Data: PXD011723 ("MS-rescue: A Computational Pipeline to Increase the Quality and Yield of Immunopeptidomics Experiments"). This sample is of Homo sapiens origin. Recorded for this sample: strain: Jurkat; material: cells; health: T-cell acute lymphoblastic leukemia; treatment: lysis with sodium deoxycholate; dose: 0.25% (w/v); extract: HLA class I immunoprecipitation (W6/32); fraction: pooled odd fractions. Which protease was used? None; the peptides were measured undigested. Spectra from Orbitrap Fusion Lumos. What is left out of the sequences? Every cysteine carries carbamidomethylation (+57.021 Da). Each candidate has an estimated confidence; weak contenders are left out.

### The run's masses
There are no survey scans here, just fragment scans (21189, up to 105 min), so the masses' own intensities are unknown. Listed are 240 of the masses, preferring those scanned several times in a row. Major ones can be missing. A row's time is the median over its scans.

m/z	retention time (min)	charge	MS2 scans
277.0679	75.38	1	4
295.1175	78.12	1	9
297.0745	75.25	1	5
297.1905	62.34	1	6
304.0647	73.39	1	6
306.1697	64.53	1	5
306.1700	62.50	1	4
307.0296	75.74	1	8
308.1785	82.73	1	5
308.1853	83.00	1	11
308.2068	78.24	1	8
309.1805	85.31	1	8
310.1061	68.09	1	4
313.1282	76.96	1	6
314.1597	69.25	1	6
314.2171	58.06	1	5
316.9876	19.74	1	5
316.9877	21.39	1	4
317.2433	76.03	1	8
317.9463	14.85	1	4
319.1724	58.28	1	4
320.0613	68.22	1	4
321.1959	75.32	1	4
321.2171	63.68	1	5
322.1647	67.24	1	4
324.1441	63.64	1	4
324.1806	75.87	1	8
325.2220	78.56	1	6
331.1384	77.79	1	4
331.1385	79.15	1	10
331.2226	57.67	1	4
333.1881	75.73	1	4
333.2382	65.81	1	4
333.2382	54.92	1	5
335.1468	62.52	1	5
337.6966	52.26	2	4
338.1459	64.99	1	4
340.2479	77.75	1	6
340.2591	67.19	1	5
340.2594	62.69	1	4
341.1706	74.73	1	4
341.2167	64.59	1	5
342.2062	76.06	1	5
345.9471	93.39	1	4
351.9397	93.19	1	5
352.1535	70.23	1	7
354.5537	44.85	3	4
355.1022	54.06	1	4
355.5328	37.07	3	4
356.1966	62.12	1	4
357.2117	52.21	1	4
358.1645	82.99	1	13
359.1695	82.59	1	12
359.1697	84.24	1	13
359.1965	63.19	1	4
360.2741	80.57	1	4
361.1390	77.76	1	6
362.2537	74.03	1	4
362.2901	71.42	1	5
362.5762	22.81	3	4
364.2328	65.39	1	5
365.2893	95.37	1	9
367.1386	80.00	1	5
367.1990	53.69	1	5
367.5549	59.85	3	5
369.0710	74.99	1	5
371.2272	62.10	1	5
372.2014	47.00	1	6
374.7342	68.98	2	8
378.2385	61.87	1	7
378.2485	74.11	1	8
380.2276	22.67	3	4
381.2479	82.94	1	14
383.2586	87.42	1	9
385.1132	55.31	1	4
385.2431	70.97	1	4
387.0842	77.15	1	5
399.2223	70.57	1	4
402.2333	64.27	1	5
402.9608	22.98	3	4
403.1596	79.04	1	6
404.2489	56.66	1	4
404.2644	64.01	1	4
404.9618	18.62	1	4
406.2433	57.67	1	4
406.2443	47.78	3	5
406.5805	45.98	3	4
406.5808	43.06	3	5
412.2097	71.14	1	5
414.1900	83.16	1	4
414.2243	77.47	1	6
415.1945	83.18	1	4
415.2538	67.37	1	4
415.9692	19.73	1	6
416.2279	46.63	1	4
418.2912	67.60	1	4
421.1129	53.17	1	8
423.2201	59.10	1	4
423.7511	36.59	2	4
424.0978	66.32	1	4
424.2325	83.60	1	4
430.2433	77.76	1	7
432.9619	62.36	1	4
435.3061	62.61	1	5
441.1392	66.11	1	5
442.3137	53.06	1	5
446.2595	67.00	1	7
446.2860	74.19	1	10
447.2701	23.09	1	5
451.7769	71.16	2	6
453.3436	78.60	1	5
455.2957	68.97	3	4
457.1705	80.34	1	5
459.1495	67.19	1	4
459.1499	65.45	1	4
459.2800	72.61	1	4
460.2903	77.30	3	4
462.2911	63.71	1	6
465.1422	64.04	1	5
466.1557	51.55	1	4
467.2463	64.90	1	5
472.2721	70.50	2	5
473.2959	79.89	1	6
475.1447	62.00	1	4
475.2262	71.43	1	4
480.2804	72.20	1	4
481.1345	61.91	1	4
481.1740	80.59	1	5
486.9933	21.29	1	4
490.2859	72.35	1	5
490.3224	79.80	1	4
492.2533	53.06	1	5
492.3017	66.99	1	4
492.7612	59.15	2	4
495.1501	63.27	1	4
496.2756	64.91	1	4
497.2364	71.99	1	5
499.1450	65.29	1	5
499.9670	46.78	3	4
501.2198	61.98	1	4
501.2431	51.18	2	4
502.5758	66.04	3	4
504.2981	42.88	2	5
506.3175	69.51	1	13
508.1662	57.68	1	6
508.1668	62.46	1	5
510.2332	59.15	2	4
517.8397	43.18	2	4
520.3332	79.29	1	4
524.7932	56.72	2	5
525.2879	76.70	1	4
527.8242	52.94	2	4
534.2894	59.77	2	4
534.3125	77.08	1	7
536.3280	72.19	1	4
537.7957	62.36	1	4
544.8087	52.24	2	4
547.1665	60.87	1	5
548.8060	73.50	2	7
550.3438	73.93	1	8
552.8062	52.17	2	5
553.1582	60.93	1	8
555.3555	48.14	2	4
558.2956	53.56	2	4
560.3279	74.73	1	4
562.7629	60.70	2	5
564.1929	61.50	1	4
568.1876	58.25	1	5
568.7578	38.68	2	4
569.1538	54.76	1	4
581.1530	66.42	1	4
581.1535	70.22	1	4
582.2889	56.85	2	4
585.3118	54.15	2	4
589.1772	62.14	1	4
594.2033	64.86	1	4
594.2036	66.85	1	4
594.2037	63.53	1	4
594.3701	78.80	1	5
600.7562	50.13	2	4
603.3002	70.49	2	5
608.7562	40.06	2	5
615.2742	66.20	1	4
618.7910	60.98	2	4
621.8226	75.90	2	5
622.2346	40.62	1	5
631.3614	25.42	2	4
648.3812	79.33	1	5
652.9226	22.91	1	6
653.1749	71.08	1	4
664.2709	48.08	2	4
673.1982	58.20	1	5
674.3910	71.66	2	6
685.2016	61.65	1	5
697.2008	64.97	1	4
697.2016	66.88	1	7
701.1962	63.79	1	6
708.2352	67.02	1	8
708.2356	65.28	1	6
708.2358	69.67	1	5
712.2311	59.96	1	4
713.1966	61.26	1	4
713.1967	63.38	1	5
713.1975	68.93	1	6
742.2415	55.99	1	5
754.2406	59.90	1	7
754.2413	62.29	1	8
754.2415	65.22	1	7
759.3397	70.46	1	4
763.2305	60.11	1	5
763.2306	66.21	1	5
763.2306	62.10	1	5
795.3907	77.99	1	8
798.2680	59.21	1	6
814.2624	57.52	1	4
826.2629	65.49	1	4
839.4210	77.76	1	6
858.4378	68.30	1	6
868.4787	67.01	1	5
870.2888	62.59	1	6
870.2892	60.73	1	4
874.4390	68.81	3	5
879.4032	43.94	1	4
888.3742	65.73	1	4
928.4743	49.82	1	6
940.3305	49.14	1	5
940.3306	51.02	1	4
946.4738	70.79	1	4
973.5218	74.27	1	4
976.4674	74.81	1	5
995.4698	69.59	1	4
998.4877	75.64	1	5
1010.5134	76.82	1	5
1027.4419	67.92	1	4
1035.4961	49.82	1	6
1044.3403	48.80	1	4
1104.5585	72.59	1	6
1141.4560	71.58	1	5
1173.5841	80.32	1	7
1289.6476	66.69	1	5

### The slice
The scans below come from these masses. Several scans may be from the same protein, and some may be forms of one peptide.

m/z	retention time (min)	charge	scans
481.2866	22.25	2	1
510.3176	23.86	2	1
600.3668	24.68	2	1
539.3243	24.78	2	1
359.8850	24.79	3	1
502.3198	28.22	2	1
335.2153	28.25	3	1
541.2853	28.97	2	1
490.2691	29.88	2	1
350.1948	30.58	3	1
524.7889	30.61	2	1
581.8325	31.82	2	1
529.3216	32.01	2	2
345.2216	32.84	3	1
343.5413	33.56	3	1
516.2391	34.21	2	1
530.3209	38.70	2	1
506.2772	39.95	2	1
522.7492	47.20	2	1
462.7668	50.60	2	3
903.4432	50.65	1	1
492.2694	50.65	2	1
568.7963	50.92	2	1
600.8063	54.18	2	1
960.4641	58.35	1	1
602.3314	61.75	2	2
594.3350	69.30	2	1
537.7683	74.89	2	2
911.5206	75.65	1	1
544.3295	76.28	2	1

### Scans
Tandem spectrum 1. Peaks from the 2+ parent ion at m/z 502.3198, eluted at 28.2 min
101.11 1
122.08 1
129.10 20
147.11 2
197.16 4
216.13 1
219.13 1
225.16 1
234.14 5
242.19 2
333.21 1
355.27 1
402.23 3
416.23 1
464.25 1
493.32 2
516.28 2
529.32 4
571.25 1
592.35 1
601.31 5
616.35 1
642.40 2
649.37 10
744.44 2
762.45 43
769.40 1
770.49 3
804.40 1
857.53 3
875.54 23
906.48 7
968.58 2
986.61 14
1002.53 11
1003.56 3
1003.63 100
Peptide call: KILGKMVSK
Confidence: very strong, 99%
Protein: Tumor necrosis factor alpha-induced protein 8 (TNFAIP8, O95379)
Identified fragments:
ion	m/z
a1	101.11
y1-H2O	129.10
y1	147.11
y2-H2O	216.13
b2-NH3	225.16
y2	234.14
b2	242.19
y3	333.21
b3	355.27
internal GKMV	416.23
y4	464.25
parent-H2O(2+)	493.32
y5	592.35
y6	649.37
y7-H2O	744.44
y7	762.45
b7	770.49
b8	857.53
y8	875.54
parent	1003.63
Likely co-fragmented peptide: VVMRDPASK (2+), giving y4 402.23, b5 601.31, b7 769.40, y7 804.40

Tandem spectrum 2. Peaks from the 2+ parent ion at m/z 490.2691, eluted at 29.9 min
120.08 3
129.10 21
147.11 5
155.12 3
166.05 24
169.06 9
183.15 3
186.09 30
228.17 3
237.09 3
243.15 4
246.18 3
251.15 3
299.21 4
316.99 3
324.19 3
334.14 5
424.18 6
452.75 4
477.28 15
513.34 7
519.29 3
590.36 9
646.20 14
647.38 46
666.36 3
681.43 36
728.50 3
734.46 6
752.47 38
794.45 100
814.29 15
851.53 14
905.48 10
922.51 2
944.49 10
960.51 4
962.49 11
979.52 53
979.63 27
Peptide call: GQFGLSSRK
Confidence: very strong, 99%
Protein: Treslin (TICRR, Q7Z2Z1)
Identified fragments:
ion	m/z
imm. F	120.08
y1-H2O	129.10
y1	147.11
b2-NH3	169.06
b2	186.09
y6(2+)	324.19
y8-H2O(2+)	452.75
y4	477.28
y5	590.36
y6	647.38
y7	794.45
y8-NH3	905.48
y8	922.51
Likely co-fragmented peptide: KVAPAPAVVK (2+), giving b2 228.17, y2 246.18, b3 299.21, y5 513.34, y7 681.43, b8 734.46, y8 752.47, y9 851.53

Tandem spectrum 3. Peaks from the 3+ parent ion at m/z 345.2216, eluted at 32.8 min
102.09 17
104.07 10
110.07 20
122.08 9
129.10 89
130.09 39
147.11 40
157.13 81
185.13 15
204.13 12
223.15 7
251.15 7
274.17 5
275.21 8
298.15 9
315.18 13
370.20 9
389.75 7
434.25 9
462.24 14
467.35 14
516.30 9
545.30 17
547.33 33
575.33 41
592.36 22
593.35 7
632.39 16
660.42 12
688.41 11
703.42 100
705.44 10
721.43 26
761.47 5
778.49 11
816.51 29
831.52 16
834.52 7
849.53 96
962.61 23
Peptide call: ALASRFLKK
Confidence: very strong, 99%
Protein: Eukaryotic translation initiation factor 3 subunit C-like protein (EIF3CL, B5ME19) (or a close relative)
Identified fragments:
ion	m/z
y1-H2O	129.10
y1-NH3	130.09
y1	147.11
a2	157.13
b2	185.13
y2	275.21
b6-NH3(2+)	315.18
y6(2+)	389.75
internal ASRF	462.24
y6-NH3	761.47
y6	778.49
y7-H2O	831.52
y7	849.53
y8	962.61

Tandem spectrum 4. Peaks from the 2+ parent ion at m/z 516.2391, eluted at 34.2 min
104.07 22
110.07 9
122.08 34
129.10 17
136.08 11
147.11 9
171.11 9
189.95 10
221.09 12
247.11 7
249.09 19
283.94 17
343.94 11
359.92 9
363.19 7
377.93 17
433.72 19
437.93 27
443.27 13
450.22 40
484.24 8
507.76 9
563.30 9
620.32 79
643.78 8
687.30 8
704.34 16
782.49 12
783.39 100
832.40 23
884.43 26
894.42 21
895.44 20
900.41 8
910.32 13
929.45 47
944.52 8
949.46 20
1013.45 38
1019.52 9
Peptide call: M(+15.99)TYGISSEK
Confidence: very strong, 99%
Protein: Inhibitor of nuclear factor kappa-B kinase subunit alpha (CHUK, O15111)
Identified fragments:
ion	m/z
y1-H2O	129.10
imm. Y	136.08
y1	147.11
internal GI	171.11
a2	221.09
b2	249.09
y3	363.19
y8-H2O(2+)	433.72
y4	450.22
parent-CH4SO(2+)	484.24
y5	563.30
y6	620.32
y7	783.39
y8	884.43

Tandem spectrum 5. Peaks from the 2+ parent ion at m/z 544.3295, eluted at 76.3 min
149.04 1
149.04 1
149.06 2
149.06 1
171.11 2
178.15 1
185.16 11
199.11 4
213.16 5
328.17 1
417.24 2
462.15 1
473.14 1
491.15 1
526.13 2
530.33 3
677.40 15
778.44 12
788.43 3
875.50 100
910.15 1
Peptide call: VLPTFILER
Confidence: very strong, 99%
Protein: Oxysterol-binding protein-related protein 9 (OSBPL9, Q96SU4)
Identified fragments:
ion	m/z
internal PT-CO	171.11
a2	185.16
internal PT	199.11
b2	213.16
y3	417.24
y4	530.33
y5	677.40
y6	778.44
y7	875.50

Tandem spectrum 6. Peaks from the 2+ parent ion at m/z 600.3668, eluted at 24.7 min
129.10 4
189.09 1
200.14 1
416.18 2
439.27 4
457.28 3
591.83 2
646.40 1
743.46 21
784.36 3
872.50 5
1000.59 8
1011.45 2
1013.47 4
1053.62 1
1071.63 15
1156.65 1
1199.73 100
Peptide call: KAKEPPFVRK
Confidence: very strong, 99%
Protein: Zinc finger CCCH domain-containing protein 4 (ZC3H4, Q9UPT8)
Identified fragments:
ion	m/z
y1-H2O	129.10
b2	200.14
b4-H2O	439.27
b4	457.28
y5	646.40
y6	743.46
y7	872.50
y8	1000.59
b9	1053.62
y9	1071.63
parent	1199.73

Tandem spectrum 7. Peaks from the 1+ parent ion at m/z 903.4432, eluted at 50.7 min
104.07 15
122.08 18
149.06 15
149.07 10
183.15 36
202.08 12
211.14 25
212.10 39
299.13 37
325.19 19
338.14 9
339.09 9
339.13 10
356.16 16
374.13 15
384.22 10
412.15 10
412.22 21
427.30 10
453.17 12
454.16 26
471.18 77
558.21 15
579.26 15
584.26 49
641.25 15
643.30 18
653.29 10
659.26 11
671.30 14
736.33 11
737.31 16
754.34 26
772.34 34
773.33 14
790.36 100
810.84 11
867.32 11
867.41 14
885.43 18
Peptide call: LPNSGDSTL
Confidence: very strong, 99%
Protein: DDB1- and CUL4-associated factor 8 (DCAF8, Q5TAQ9)
Identified fragments:
ion	m/z
a2	183.15
internal NS	202.08
b2	211.14
internal PN	212.10
internal PNS	299.13
b3	325.19
internal PNSG	356.16
internal NSGD	374.13
a4	384.22
b4	412.22
internal PNSGD	471.18
internal PNSGDS	558.21
y6	579.26
b6	584.26
a7	643.30
b7-H2O	653.29
b7	671.30
b8-H2O	754.34
b8	772.34
y8-NH3	773.33
y8	790.36
parent-H2O	885.43

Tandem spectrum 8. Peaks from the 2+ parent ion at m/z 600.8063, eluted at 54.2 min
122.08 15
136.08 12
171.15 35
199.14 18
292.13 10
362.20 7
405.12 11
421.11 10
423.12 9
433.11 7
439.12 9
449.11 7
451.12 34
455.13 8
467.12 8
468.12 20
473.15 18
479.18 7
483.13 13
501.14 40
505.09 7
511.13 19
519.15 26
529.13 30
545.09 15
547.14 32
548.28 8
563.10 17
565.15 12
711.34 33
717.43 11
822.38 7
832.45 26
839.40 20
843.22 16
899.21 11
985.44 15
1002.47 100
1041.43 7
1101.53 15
Peptide call: VVYQYWNTK
Confidence: very strong, 99%
Protein: ER membrane protein complex subunit 1 (EMC1, Q8N766)
Identified fragments:
ion	m/z
imm. Y	136.08
a2	171.15
b2	199.14
b3	362.20
y4	548.28
y5	711.34
b6-NH3	822.38
b6	839.40
y7-NH3	985.44
y7	1002.47
y8	1101.53

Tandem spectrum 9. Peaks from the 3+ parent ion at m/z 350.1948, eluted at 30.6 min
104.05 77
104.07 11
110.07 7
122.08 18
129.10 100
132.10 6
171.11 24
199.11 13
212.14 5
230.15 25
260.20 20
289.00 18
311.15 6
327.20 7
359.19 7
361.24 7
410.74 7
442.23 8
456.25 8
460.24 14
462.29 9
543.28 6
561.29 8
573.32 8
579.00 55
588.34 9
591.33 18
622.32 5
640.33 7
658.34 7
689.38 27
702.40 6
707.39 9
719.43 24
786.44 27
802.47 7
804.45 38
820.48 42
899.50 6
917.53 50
Peptide call: MPTKETTKL
Confidence: very strong, 99%
Protein: Mitotic checkpoint serine/threonine-protein kinase BUB1 beta (BUB1B, O60566)
Identified fragments:
ion	m/z
imm. M	104.05
y1	132.10
y2	260.20
internal PTK	327.20
internal TKE	359.19
y3	361.24
y7(2+)	410.74
internal PTKE	456.25
internal TKET	460.24
y4	462.29
y5-H2O	573.32
y5	591.33
internal PTKETT	658.34
y6-NH3	702.40
y6	719.43
y7-H2O	802.47
y7	820.48
y8	917.53

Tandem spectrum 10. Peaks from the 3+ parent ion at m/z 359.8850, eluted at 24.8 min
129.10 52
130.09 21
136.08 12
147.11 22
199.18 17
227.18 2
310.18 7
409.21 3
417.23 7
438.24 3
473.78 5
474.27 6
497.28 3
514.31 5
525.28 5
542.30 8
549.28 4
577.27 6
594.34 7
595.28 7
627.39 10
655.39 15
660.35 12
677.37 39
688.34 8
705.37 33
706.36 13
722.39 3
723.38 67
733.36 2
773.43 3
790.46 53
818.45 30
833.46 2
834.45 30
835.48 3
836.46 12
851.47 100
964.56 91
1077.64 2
Peptide call: ILKERGAYK
Confidence: very strong, 99%
Protein: Phosphoribosyl pyrophosphate synthase-associated protein 1 (PRPSAP1, Q14558)
Identified fragments:
ion	m/z
y1-H2O	129.10
y1-NH3	130.09
imm. Y	136.08
y1	147.11
a2	199.18
b2	227.18
y2	310.18
y7-H2O(2+)	417.23
y4	438.24
y8-H2O(2+)	473.78
y8-NH3(2+)	474.27
y5	594.34
y6-H2O	705.37
y6	723.38
y7-H2O	833.46
y7-NH3	834.45
y7	851.47
y8	964.56
parent	1077.64

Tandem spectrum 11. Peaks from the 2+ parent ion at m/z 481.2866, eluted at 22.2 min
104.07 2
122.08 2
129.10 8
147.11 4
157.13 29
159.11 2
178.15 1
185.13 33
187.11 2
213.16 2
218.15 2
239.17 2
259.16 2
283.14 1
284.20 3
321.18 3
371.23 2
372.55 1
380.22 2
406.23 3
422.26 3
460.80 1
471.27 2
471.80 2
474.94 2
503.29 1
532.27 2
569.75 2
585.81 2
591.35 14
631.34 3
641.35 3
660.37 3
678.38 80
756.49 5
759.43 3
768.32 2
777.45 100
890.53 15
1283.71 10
Peptide call: ALVSGKSTAK
Confidence: very strong, 99%
Protein: Nucleoporin NUP188 (NUP188, Q5SRE5)
Identified fragments:
ion	m/z
y1-H2O	129.10
y1	147.11
a2	157.13
internal VS-CO	159.11
b2	185.13
internal VS	187.11
internal LV	213.16
y2	218.15
b3	284.20
b4	371.23
y8-H2O(2+)	380.22
y4	406.23
y6	591.35
y7-H2O	660.37
y7	678.38
y8-H2O	759.43
y8	777.45
y9	890.53

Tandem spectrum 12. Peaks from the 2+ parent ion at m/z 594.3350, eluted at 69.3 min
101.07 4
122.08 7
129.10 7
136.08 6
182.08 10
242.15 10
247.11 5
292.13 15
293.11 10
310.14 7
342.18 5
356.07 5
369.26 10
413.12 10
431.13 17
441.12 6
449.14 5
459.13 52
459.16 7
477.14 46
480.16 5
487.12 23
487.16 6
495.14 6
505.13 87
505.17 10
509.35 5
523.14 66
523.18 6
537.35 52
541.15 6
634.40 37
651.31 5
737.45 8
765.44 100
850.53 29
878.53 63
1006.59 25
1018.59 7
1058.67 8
Peptide call: RVLPAPMLQY
Confidence: very strong, 99%
Protein: Protein argonaute-4 (AGO4, Q9HCK5) (or a close relative)
Identified fragments:
ion	m/z
imm. Q	101.07
imm. Y	136.08
y1	182.08
internal LQ	242.15
y2-H2O	292.13
y2-NH3	293.11
y2	310.14
internal PML	342.18
b3	369.26
a5	509.35
b5	537.35
b6	634.40
y5	651.31
a7	737.45
b7	765.44
a8	850.53
b8	878.53
b9	1006.59

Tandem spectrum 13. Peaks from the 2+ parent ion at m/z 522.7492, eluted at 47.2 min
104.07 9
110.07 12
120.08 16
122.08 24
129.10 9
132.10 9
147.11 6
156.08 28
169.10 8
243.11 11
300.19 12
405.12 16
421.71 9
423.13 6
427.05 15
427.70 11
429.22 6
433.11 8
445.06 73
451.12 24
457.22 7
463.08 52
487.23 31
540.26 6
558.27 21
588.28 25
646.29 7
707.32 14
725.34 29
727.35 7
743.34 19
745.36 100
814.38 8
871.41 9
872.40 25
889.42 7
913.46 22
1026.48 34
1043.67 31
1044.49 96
Peptide call: ATFHTPFSH
Confidence: very strong, 99%
Protein: Enoyl-CoA delta isomerase 2 (ECI2, O75521)
Identified fragments:
ion	m/z
imm. H	110.07
imm. F	120.08
y1	156.08
y2	243.11
y7-H2O(2+)	427.70
a4	429.22
b4	457.22
y4	487.23
b5-H2O	540.26
b5	558.27
y5	588.28
y6-H2O	707.32
y6	725.34
b8-H2O	871.41
y7	872.40
b8	889.42
parent	1044.49

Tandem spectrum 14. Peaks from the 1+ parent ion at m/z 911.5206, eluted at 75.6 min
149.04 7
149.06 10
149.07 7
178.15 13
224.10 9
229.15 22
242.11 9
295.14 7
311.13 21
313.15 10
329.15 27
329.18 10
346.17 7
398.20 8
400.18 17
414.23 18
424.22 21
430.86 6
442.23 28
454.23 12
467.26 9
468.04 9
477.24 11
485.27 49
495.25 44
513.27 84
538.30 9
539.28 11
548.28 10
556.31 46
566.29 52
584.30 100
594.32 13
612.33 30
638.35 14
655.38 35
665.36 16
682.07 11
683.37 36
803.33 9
Peptide call: PSGSLAVPLA
Confidence: moderate, 65%
Could also be: APSGSLAVPL (very weak, 25%)
Identified fragments, taking the likeliest candidate:
ion	m/z
b3	242.11
b4	329.15
internal GSLA	329.18
a5	414.23
b5-H2O	424.22
b5	442.23
a6	485.27
b6-H2O	495.25
b6	513.27
b7-H2O	594.32
b7	612.33

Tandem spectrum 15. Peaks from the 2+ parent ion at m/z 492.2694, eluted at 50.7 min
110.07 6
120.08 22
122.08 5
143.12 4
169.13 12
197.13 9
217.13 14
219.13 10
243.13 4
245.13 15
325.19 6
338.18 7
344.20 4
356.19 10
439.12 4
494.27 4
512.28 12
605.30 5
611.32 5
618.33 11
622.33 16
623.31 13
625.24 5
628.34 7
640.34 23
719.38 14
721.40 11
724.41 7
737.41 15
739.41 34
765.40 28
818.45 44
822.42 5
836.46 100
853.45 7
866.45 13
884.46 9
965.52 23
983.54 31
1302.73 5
Peptide call: FPVQGVHTV
Confidence: very strong, 99%
Protein: AT-rich interactive domain-containing protein 2 (ARID2, Q68CP9)
Identified fragments:
ion	m/z
imm. H	110.07
imm. F	120.08
internal PV-CO	169.13
internal PV	197.13
a2	217.13
y2	219.13
b2	245.13
internal PVQ	325.19
y3-H2O	338.18
b3	344.20
y3	356.19
y5-H2O	494.27
y5	512.28
b6-NH3	611.32
internal PVQGVH	618.33
y6-H2O	622.33
y6-NH3	623.31
b6	628.34
y6	640.34
y7-H2O	721.40
a7	737.41
y7	739.41
b7	765.40
y8-H2O	818.45
y8	836.46
b8	866.45

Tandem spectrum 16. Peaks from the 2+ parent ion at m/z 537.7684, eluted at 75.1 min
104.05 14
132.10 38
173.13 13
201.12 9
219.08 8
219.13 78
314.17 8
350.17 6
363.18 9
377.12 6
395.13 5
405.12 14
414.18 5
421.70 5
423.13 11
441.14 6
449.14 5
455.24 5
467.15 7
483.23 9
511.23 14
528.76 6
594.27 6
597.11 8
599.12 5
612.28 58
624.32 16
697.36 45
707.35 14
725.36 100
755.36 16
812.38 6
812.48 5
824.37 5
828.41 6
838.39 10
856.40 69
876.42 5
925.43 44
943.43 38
Peptide call: TPFHEIMSL
Confidence: very strong, 99%
Protein: Mitotic checkpoint serine/threonine-protein kinase BUB1 beta (BUB1B, O60566)
Identified fragments:
ion	m/z
imm. M	104.05
y1	132.10
y2-H2O	201.12
internal MS	219.08
y2	219.13
y3	350.17
b6(2+)	363.18
internal FHE	414.18
a4	455.24
b4	483.23
internal PFHE	511.23
parent-H2O(2+)	528.76
b5-H2O	594.27
b5	612.28
internal PFHEI	624.32
a6	697.36
b6-H2O	707.35
b6	725.36
internal PFHEIM	755.36
a7	828.41
b7-H2O	838.39
b7	856.40
y7	876.42
b8-H2O	925.43
b8	943.43

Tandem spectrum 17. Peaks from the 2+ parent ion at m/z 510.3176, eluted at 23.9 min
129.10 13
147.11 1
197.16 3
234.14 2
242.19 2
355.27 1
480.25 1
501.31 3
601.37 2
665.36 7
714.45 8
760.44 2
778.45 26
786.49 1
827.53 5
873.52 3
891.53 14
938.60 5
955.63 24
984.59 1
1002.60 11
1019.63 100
Relative to scan 1, the neutral mass is about 16.00 Da heavier. The peaks in common include that scan's b2, b3, y1 and y2. Moved by the same mass: that scan's b7 to 786.49, b8 to 873.52, y4 to 480.25, y6 to 665.36, y7 to 778.45.
Peptide call: KILGKM(+15.99)VSK
Confidence: very strong, 99%
Protein: Tumor necrosis factor alpha-induced protein 8 (TNFAIP8, O95379)
Identified fragments:
ion	m/z
y1-H2O	129.10
y1	147.11
y2	234.14
b2	242.19
b3	355.27
y4	480.25
parent-H2O(2+)	501.31
y6-CH4SO	601.37
y6	665.36
y7-CH4SO	714.45
y7-H2O	760.44
y7	778.45
b7	786.49
y8-CH4SO	827.53
b8	873.52
y8	891.53
parent	1019.63

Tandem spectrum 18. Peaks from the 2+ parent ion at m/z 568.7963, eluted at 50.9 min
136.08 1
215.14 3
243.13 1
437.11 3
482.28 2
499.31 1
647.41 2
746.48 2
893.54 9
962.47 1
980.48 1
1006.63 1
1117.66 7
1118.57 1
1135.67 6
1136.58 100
Peptide call: (-17.03)-QLYSYPARR
Confidence: strong, 90%
Protein: Zinc finger protein ubi-d4 (DPF2, Q92785)
Identified fragments:
ion	m/z
imm. Y	136.08
y4-NH3	482.28
y4	499.31
b8	962.47
parent	1136.58

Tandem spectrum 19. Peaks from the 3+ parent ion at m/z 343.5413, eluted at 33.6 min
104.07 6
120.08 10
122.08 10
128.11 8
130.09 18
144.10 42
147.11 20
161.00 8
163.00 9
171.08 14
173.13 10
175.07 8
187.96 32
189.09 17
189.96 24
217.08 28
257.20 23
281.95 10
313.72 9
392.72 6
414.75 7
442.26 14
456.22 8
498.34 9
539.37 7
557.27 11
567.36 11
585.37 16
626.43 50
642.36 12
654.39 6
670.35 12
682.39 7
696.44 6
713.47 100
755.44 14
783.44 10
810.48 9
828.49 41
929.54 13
Peptide call: VTDSPRILK
Confidence: very strong, 99%
Protein: Protein DOP1B (DOP1B, Q9Y3R5)
Identified fragments:
ion	m/z
y1-NH3	130.09
y1	147.11
a2	173.13
internal TD-CO	189.09
internal TD	217.08
y5(2+)	313.72
y7(2+)	414.75
internal DSPR	456.22
y5	626.43
y6-NH3	696.44
y6	713.47
y7-H2O	810.48
y7	828.49
y8	929.54

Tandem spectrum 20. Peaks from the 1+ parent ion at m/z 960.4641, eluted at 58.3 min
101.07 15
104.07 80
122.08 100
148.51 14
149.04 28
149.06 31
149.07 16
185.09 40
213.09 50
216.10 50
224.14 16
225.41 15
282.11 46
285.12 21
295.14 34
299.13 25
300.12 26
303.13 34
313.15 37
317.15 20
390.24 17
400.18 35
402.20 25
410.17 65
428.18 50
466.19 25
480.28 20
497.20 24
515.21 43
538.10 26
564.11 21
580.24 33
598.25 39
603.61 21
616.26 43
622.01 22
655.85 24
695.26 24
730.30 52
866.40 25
Peptide call: DPSQSTNVL
Confidence: very strong, 99%
Protein: Immunoglobulin G-binding protein A (spa, P38507, Staphylococcus aureus), a common contaminant
Identified fragments:
ion	m/z
imm. Q	101.07
a2	185.09
b2	213.09
internal SQS-H2O	285.12
internal PSQ-H2O	295.14
internal QST-H2O	299.13
b3	300.12
internal SQS	303.13
internal PSQ	313.15
internal QST	317.15
a4	400.18
internal STNV	402.20
b4-H2O	410.17
b4	428.18
b5-H2O	497.20
b5	515.21
b6-H2O	598.25
b6	616.26
b7	730.30

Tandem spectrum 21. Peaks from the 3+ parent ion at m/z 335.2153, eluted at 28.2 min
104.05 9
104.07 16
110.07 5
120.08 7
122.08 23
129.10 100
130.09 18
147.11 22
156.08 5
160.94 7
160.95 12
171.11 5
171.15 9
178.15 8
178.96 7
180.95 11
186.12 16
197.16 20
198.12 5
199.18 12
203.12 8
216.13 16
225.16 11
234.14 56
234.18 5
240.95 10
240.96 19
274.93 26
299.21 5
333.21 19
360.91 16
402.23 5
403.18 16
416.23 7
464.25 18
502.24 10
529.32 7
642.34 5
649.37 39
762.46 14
The same neutral mass as scan 1, in a different charge state and at about the same time. Shared peaks include scan 1's y1, y2, y3, y4, y6 and y7.
Peptide call: KILGKMVSK
Confidence: very strong, 99%
Protein: Tumor necrosis factor alpha-induced protein 8 (TNFAIP8, O95379)
Identified fragments:
ion	m/z
imm. M	104.05
y1-H2O	129.10
y1-NH3	130.09
y1	147.11
y2-H2O	216.13
b2-NH3	225.16
y2	234.14
internal LGK	299.21
y3	333.21
internal GKMV	416.23
y4	464.25
y6	649.37
y7	762.46

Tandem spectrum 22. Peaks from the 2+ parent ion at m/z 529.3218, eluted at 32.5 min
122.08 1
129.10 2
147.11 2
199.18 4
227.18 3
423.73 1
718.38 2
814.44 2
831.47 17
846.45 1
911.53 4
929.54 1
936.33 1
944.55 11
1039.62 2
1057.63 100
Peptide call: ILLERASQK
Confidence: very strong, 98%
Protein: Zinc finger CCCH domain-containing protein 11A (ZC3H11A, O75152)
Identified fragments:
ion	m/z
y1-H2O	129.10
y1	147.11
a2	199.18
b2	227.18
y6	718.38
y7-NH3	814.44
y7	831.47
b8	911.53
y8	944.55
parent	1057.63

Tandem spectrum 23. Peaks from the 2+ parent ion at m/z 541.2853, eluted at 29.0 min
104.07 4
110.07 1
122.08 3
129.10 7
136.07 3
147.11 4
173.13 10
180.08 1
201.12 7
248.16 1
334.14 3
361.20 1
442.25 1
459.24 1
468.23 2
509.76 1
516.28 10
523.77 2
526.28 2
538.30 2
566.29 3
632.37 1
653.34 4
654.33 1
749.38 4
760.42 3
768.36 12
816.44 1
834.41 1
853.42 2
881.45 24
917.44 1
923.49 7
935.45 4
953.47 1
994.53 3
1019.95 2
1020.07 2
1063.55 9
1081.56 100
Peptide call: SLIDHPSGQK
Confidence: very strong, 99%
Protein: Protein SEC13 homolog (SEC13, P55735)
Identified fragments:
ion	m/z
imm. H	110.07
y1-H2O	129.10
y1	147.11
a2	173.13
b2	201.12
b9(2+)	468.23
y5	516.28
a5	538.30
b5	566.29
y6	653.34
y7	768.36
y8	881.45
b9-H2O	917.44
b9	935.45
y9	994.53
parent	1081.56

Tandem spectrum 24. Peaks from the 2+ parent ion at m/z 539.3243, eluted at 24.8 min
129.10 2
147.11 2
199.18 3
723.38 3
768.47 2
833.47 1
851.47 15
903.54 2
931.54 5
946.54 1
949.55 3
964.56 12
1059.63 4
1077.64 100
Same neutral mass as scan 10, in a different charge state and at about the same time. Recurring here: that scan's y1, y6, y7 and y8.
Peptide call: ILKERGAYK
Confidence: very strong, 99%
Protein: Phosphoribosyl pyrophosphate synthase-associated protein 1 (PRPSAP1, Q14558)
Identified fragments:
ion	m/z
y1-H2O	129.10
y1	147.11
a2	199.18
y6	723.38
b7	768.47
y7-H2O	833.47
y7	851.47
a8	903.54
b8	931.54
y8-H2O	946.54
y8	964.56
parent	1077.64

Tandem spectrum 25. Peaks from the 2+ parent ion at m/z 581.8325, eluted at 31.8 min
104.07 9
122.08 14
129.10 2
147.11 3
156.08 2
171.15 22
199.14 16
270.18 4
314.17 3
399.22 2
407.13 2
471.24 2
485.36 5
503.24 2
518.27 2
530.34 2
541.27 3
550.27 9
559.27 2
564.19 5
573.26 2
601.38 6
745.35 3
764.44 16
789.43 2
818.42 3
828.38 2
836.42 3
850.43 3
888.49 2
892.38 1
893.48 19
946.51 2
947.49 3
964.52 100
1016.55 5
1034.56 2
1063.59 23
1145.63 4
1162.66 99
Peptide call: VVAEYARVQK
Confidence: very strong, 99%
Protein: Lck-interacting transmembrane adapter 1 (LIME1, Q9H400)
Identified fragments:
ion	m/z
y1-H2O	129.10
y1	147.11
a2	171.15
b2	199.14
b3	270.18
b4	399.22
y4	530.34
y5	601.38
y6	764.44
b7	789.43
b8	888.49
y7	893.48
y8-H2O	946.51
y8-NH3	947.49
y8	964.52
b9	1016.55
y9	1063.59
parent	1162.66

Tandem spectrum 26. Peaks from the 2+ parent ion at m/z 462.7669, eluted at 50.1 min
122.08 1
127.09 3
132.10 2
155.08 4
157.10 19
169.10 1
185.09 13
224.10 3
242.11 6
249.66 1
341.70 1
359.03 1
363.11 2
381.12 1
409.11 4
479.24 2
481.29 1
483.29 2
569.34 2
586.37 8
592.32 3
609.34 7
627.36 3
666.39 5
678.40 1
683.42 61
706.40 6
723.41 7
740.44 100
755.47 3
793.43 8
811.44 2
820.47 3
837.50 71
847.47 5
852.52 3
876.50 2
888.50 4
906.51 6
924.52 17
Peptide call: SPGPGRLQL
Confidence: very strong, 99%
Protein: T-cell surface glycoprotein CD1e, membrane-associated (CD1E, P15812) (or a close relative)
Identified fragments:
ion	m/z
internal PG-CO	127.09
y1	132.10
internal PG	155.08
a2	157.10
b2	185.09
b3-H2O	224.10
b3	242.11
y5-NH3	569.34
y5	586.37
y6-NH3	666.39
y6	683.42
y7-NH3	723.41
y7	740.44
b8	793.43
y8-NH3	820.47
y8	837.50
parent	924.52

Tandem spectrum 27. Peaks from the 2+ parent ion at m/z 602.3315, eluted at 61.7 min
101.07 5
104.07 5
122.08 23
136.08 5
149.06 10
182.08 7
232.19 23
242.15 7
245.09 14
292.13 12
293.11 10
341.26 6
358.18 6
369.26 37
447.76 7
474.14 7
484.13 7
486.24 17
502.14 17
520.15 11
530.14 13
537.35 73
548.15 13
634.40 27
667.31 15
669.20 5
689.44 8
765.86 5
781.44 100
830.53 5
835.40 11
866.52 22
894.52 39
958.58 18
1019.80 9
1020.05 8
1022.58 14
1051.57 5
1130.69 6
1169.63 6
Compared with scan 12, this peptide measures about 15.99 Da heavier. Shared peaks include that scan's b3, b5, b6 and y1. Moved by the same mass: that scan's b7 to 781.44, b8 to 894.52, b9 to 1022.58, y5 to 667.31.
Peptide call: RVLPAPM(+15.99)LQY
Confidence: very strong, 99%
Protein: Protein argonaute-4 (AGO4, Q9HCK5) (or a close relative)
Identified fragments:
ion	m/z
imm. Q	101.07
imm. Y	136.08
y1	182.08
internal LQ	242.15
internal PM(+15.99)	245.09
y2-H2O	292.13
y2-NH3	293.11
a3	341.26
internal PM(+15.99)L	358.18
b3	369.26
b8(2+)	447.76
internal PM(+15.99)LQ	486.24
b5	537.35
b6	634.40
y5	667.31
b7	781.44
b8-CH4SO	830.53
y7	835.40
a8	866.52
b8	894.52
b9-CH4SO	958.58
b9	1022.58

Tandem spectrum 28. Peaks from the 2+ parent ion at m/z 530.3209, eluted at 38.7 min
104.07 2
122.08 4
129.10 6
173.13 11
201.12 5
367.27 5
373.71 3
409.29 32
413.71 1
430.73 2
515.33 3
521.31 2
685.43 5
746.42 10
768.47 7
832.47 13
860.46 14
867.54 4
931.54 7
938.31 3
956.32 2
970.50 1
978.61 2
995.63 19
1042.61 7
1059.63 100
Peptide call: KVM(+15.99)GILINR
Confidence: strong, 90%
Protein: Serine/threonine-protein phosphatase 6 regulatory subunit 1 (PPP6R1, Q9UPN7)
Identified fragments:
ion	m/z
y4	515.33
parent-H2O(2+)	521.31
y6	685.43
y7-CH4SO	768.47
y7	832.47
y8-CH4SO	867.54
y8	931.54
parent	1059.63

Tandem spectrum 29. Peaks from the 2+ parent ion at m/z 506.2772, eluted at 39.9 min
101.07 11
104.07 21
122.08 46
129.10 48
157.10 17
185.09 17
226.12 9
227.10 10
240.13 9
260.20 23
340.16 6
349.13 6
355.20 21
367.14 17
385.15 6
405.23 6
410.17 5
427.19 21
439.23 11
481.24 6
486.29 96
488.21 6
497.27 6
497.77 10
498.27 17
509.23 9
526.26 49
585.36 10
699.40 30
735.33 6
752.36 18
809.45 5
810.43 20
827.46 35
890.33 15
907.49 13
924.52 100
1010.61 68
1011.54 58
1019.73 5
Peptide call: SPQNVPEKL
Confidence: very strong, 99%
Protein: Gamma-adducin (ADD3, Q9UEY8)
Identified fragments:
ion	m/z
imm. Q	101.07
a2	157.10
b2	185.09
internal PQ	226.12
internal PE	227.10
y2	260.20
internal PQN	340.16
internal PEK	355.20
y7-H2O(2+)	405.23
b4-NH3	410.17
b4	427.19
internal PQNV	439.23
y4	486.29
parent-H2O(2+)	497.27
parent-NH3(2+)	497.77
a5	498.27
b5-NH3	509.23
b5	526.26
y5	585.36
y6	699.40
b7-NH3	735.33
b7	752.36
y7-H2O	809.45
y7-NH3	810.43
y7	827.46
y8-NH3	907.49
y8	924.52
parent	1011.54

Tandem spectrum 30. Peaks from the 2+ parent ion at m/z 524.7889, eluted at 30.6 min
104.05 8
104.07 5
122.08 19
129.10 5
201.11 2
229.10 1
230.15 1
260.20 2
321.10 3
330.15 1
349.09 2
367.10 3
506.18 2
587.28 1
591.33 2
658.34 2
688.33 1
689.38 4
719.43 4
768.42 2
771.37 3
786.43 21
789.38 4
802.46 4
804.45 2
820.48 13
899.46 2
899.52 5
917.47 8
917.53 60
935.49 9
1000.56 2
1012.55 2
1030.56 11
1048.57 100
The same neutral mass as scan 9, at another charge and at about the same time. The peaks in common include that scan's y2, y5, y6, y7 and y8.
Peptide call: MPTKETTKL
Confidence: very strong, 99%
Protein: Mitotic checkpoint serine/threonine-protein kinase BUB1 beta (BUB1B, O60566)
Identified fragments:
ion	m/z
imm. M	104.05
a2	201.11
b2	229.10
y2	260.20
b3	330.15
b5	587.28
y5	591.33
internal PTKETT	658.34
b6	688.33
y6	719.43
b7-H2O	771.37
b7	789.38
y7-H2O	802.46
y7	820.48
b8-H2O	899.46
y8-H2O	899.52
b8	917.47
y8	917.53
parent	1048.57

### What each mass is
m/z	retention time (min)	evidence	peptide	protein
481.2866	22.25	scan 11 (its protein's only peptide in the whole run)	ALVSGKSTAK	NUP188 (rests on one peptide)
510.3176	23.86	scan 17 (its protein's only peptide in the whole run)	KILGKM(+15.99)VSK	TNFAIP8 (rests on one peptide)
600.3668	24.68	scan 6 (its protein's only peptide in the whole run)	KAKEPPFVRK	ZC3H4 (rests on one peptide)
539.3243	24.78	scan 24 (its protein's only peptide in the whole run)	ILKERGAYK	PRPSAP1 (rests on one peptide)
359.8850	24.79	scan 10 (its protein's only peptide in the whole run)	ILKERGAYK	PRPSAP1 (rests on one peptide)
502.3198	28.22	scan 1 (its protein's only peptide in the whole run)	KILGKMVSK	TNFAIP8 (rests on one peptide)
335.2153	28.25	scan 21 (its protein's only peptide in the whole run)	KILGKMVSK	TNFAIP8 (rests on one peptide)
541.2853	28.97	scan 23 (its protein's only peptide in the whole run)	SLIDHPSGQK	SEC13 (rests on one peptide)
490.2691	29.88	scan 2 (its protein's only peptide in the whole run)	GQFGLSSRK	TICRR (rests on one peptide)
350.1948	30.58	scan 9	MPTKETTKL	BUB1B
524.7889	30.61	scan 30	MPTKETTKL	BUB1B
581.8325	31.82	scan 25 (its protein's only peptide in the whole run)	VVAEYARVQK	LIME1 (rests on one peptide)
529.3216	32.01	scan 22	ILLERASQK	ZC3H11A
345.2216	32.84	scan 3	ALASRFLKK	EIF3CL (or a close relative)
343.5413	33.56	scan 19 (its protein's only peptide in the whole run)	VTDSPRILK	DOP1B (rests on one peptide)
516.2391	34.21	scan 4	M(+15.99)TYGISSEK	CHUK
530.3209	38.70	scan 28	KVM(+15.99)GILINR	PPP6R1
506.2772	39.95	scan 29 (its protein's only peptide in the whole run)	SPQNVPEKL	ADD3 (rests on one peptide)
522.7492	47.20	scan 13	ATFHTPFSH	ECI2
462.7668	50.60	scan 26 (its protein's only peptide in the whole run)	SPGPGRLQL	CD1E (or a close relative) (rests on one peptide)
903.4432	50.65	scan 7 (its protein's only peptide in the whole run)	LPNSGDSTL	DCAF8 (rests on one peptide)
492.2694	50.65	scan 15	FPVQGVHTV	ARID2
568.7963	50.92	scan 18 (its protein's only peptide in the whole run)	(-17.03)-QLYSYPARR	DPF2 (rests on one peptide)
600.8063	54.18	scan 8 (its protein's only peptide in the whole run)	VVYQYWNTK	EMC1 (rests on one peptide)
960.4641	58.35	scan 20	DPSQSTNVL	spa of Staphylococcus aureus, a contaminant
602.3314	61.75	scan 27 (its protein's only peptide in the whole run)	RVLPAPM(+15.99)LQY	AGO4 (or a close relative) (rests on one peptide)
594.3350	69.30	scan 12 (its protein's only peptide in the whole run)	RVLPAPMLQY	AGO4 (or a close relative) (rests on one peptide)
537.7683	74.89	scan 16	TPFHEIMSL	BUB1B
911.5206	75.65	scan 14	PSGSLAVPLA (uncertain)	-
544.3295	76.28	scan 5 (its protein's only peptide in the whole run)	VLPTFILER	OSBPL9 (rests on one peptide)

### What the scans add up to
- Scans 9, 16 and 30: 2 peptides of Mitotic checkpoint serine/threonine-protein kinase BUB1 beta (BUB1B, O60566). These scans cover residues 472-480 and 620-628 of its 1050 residues.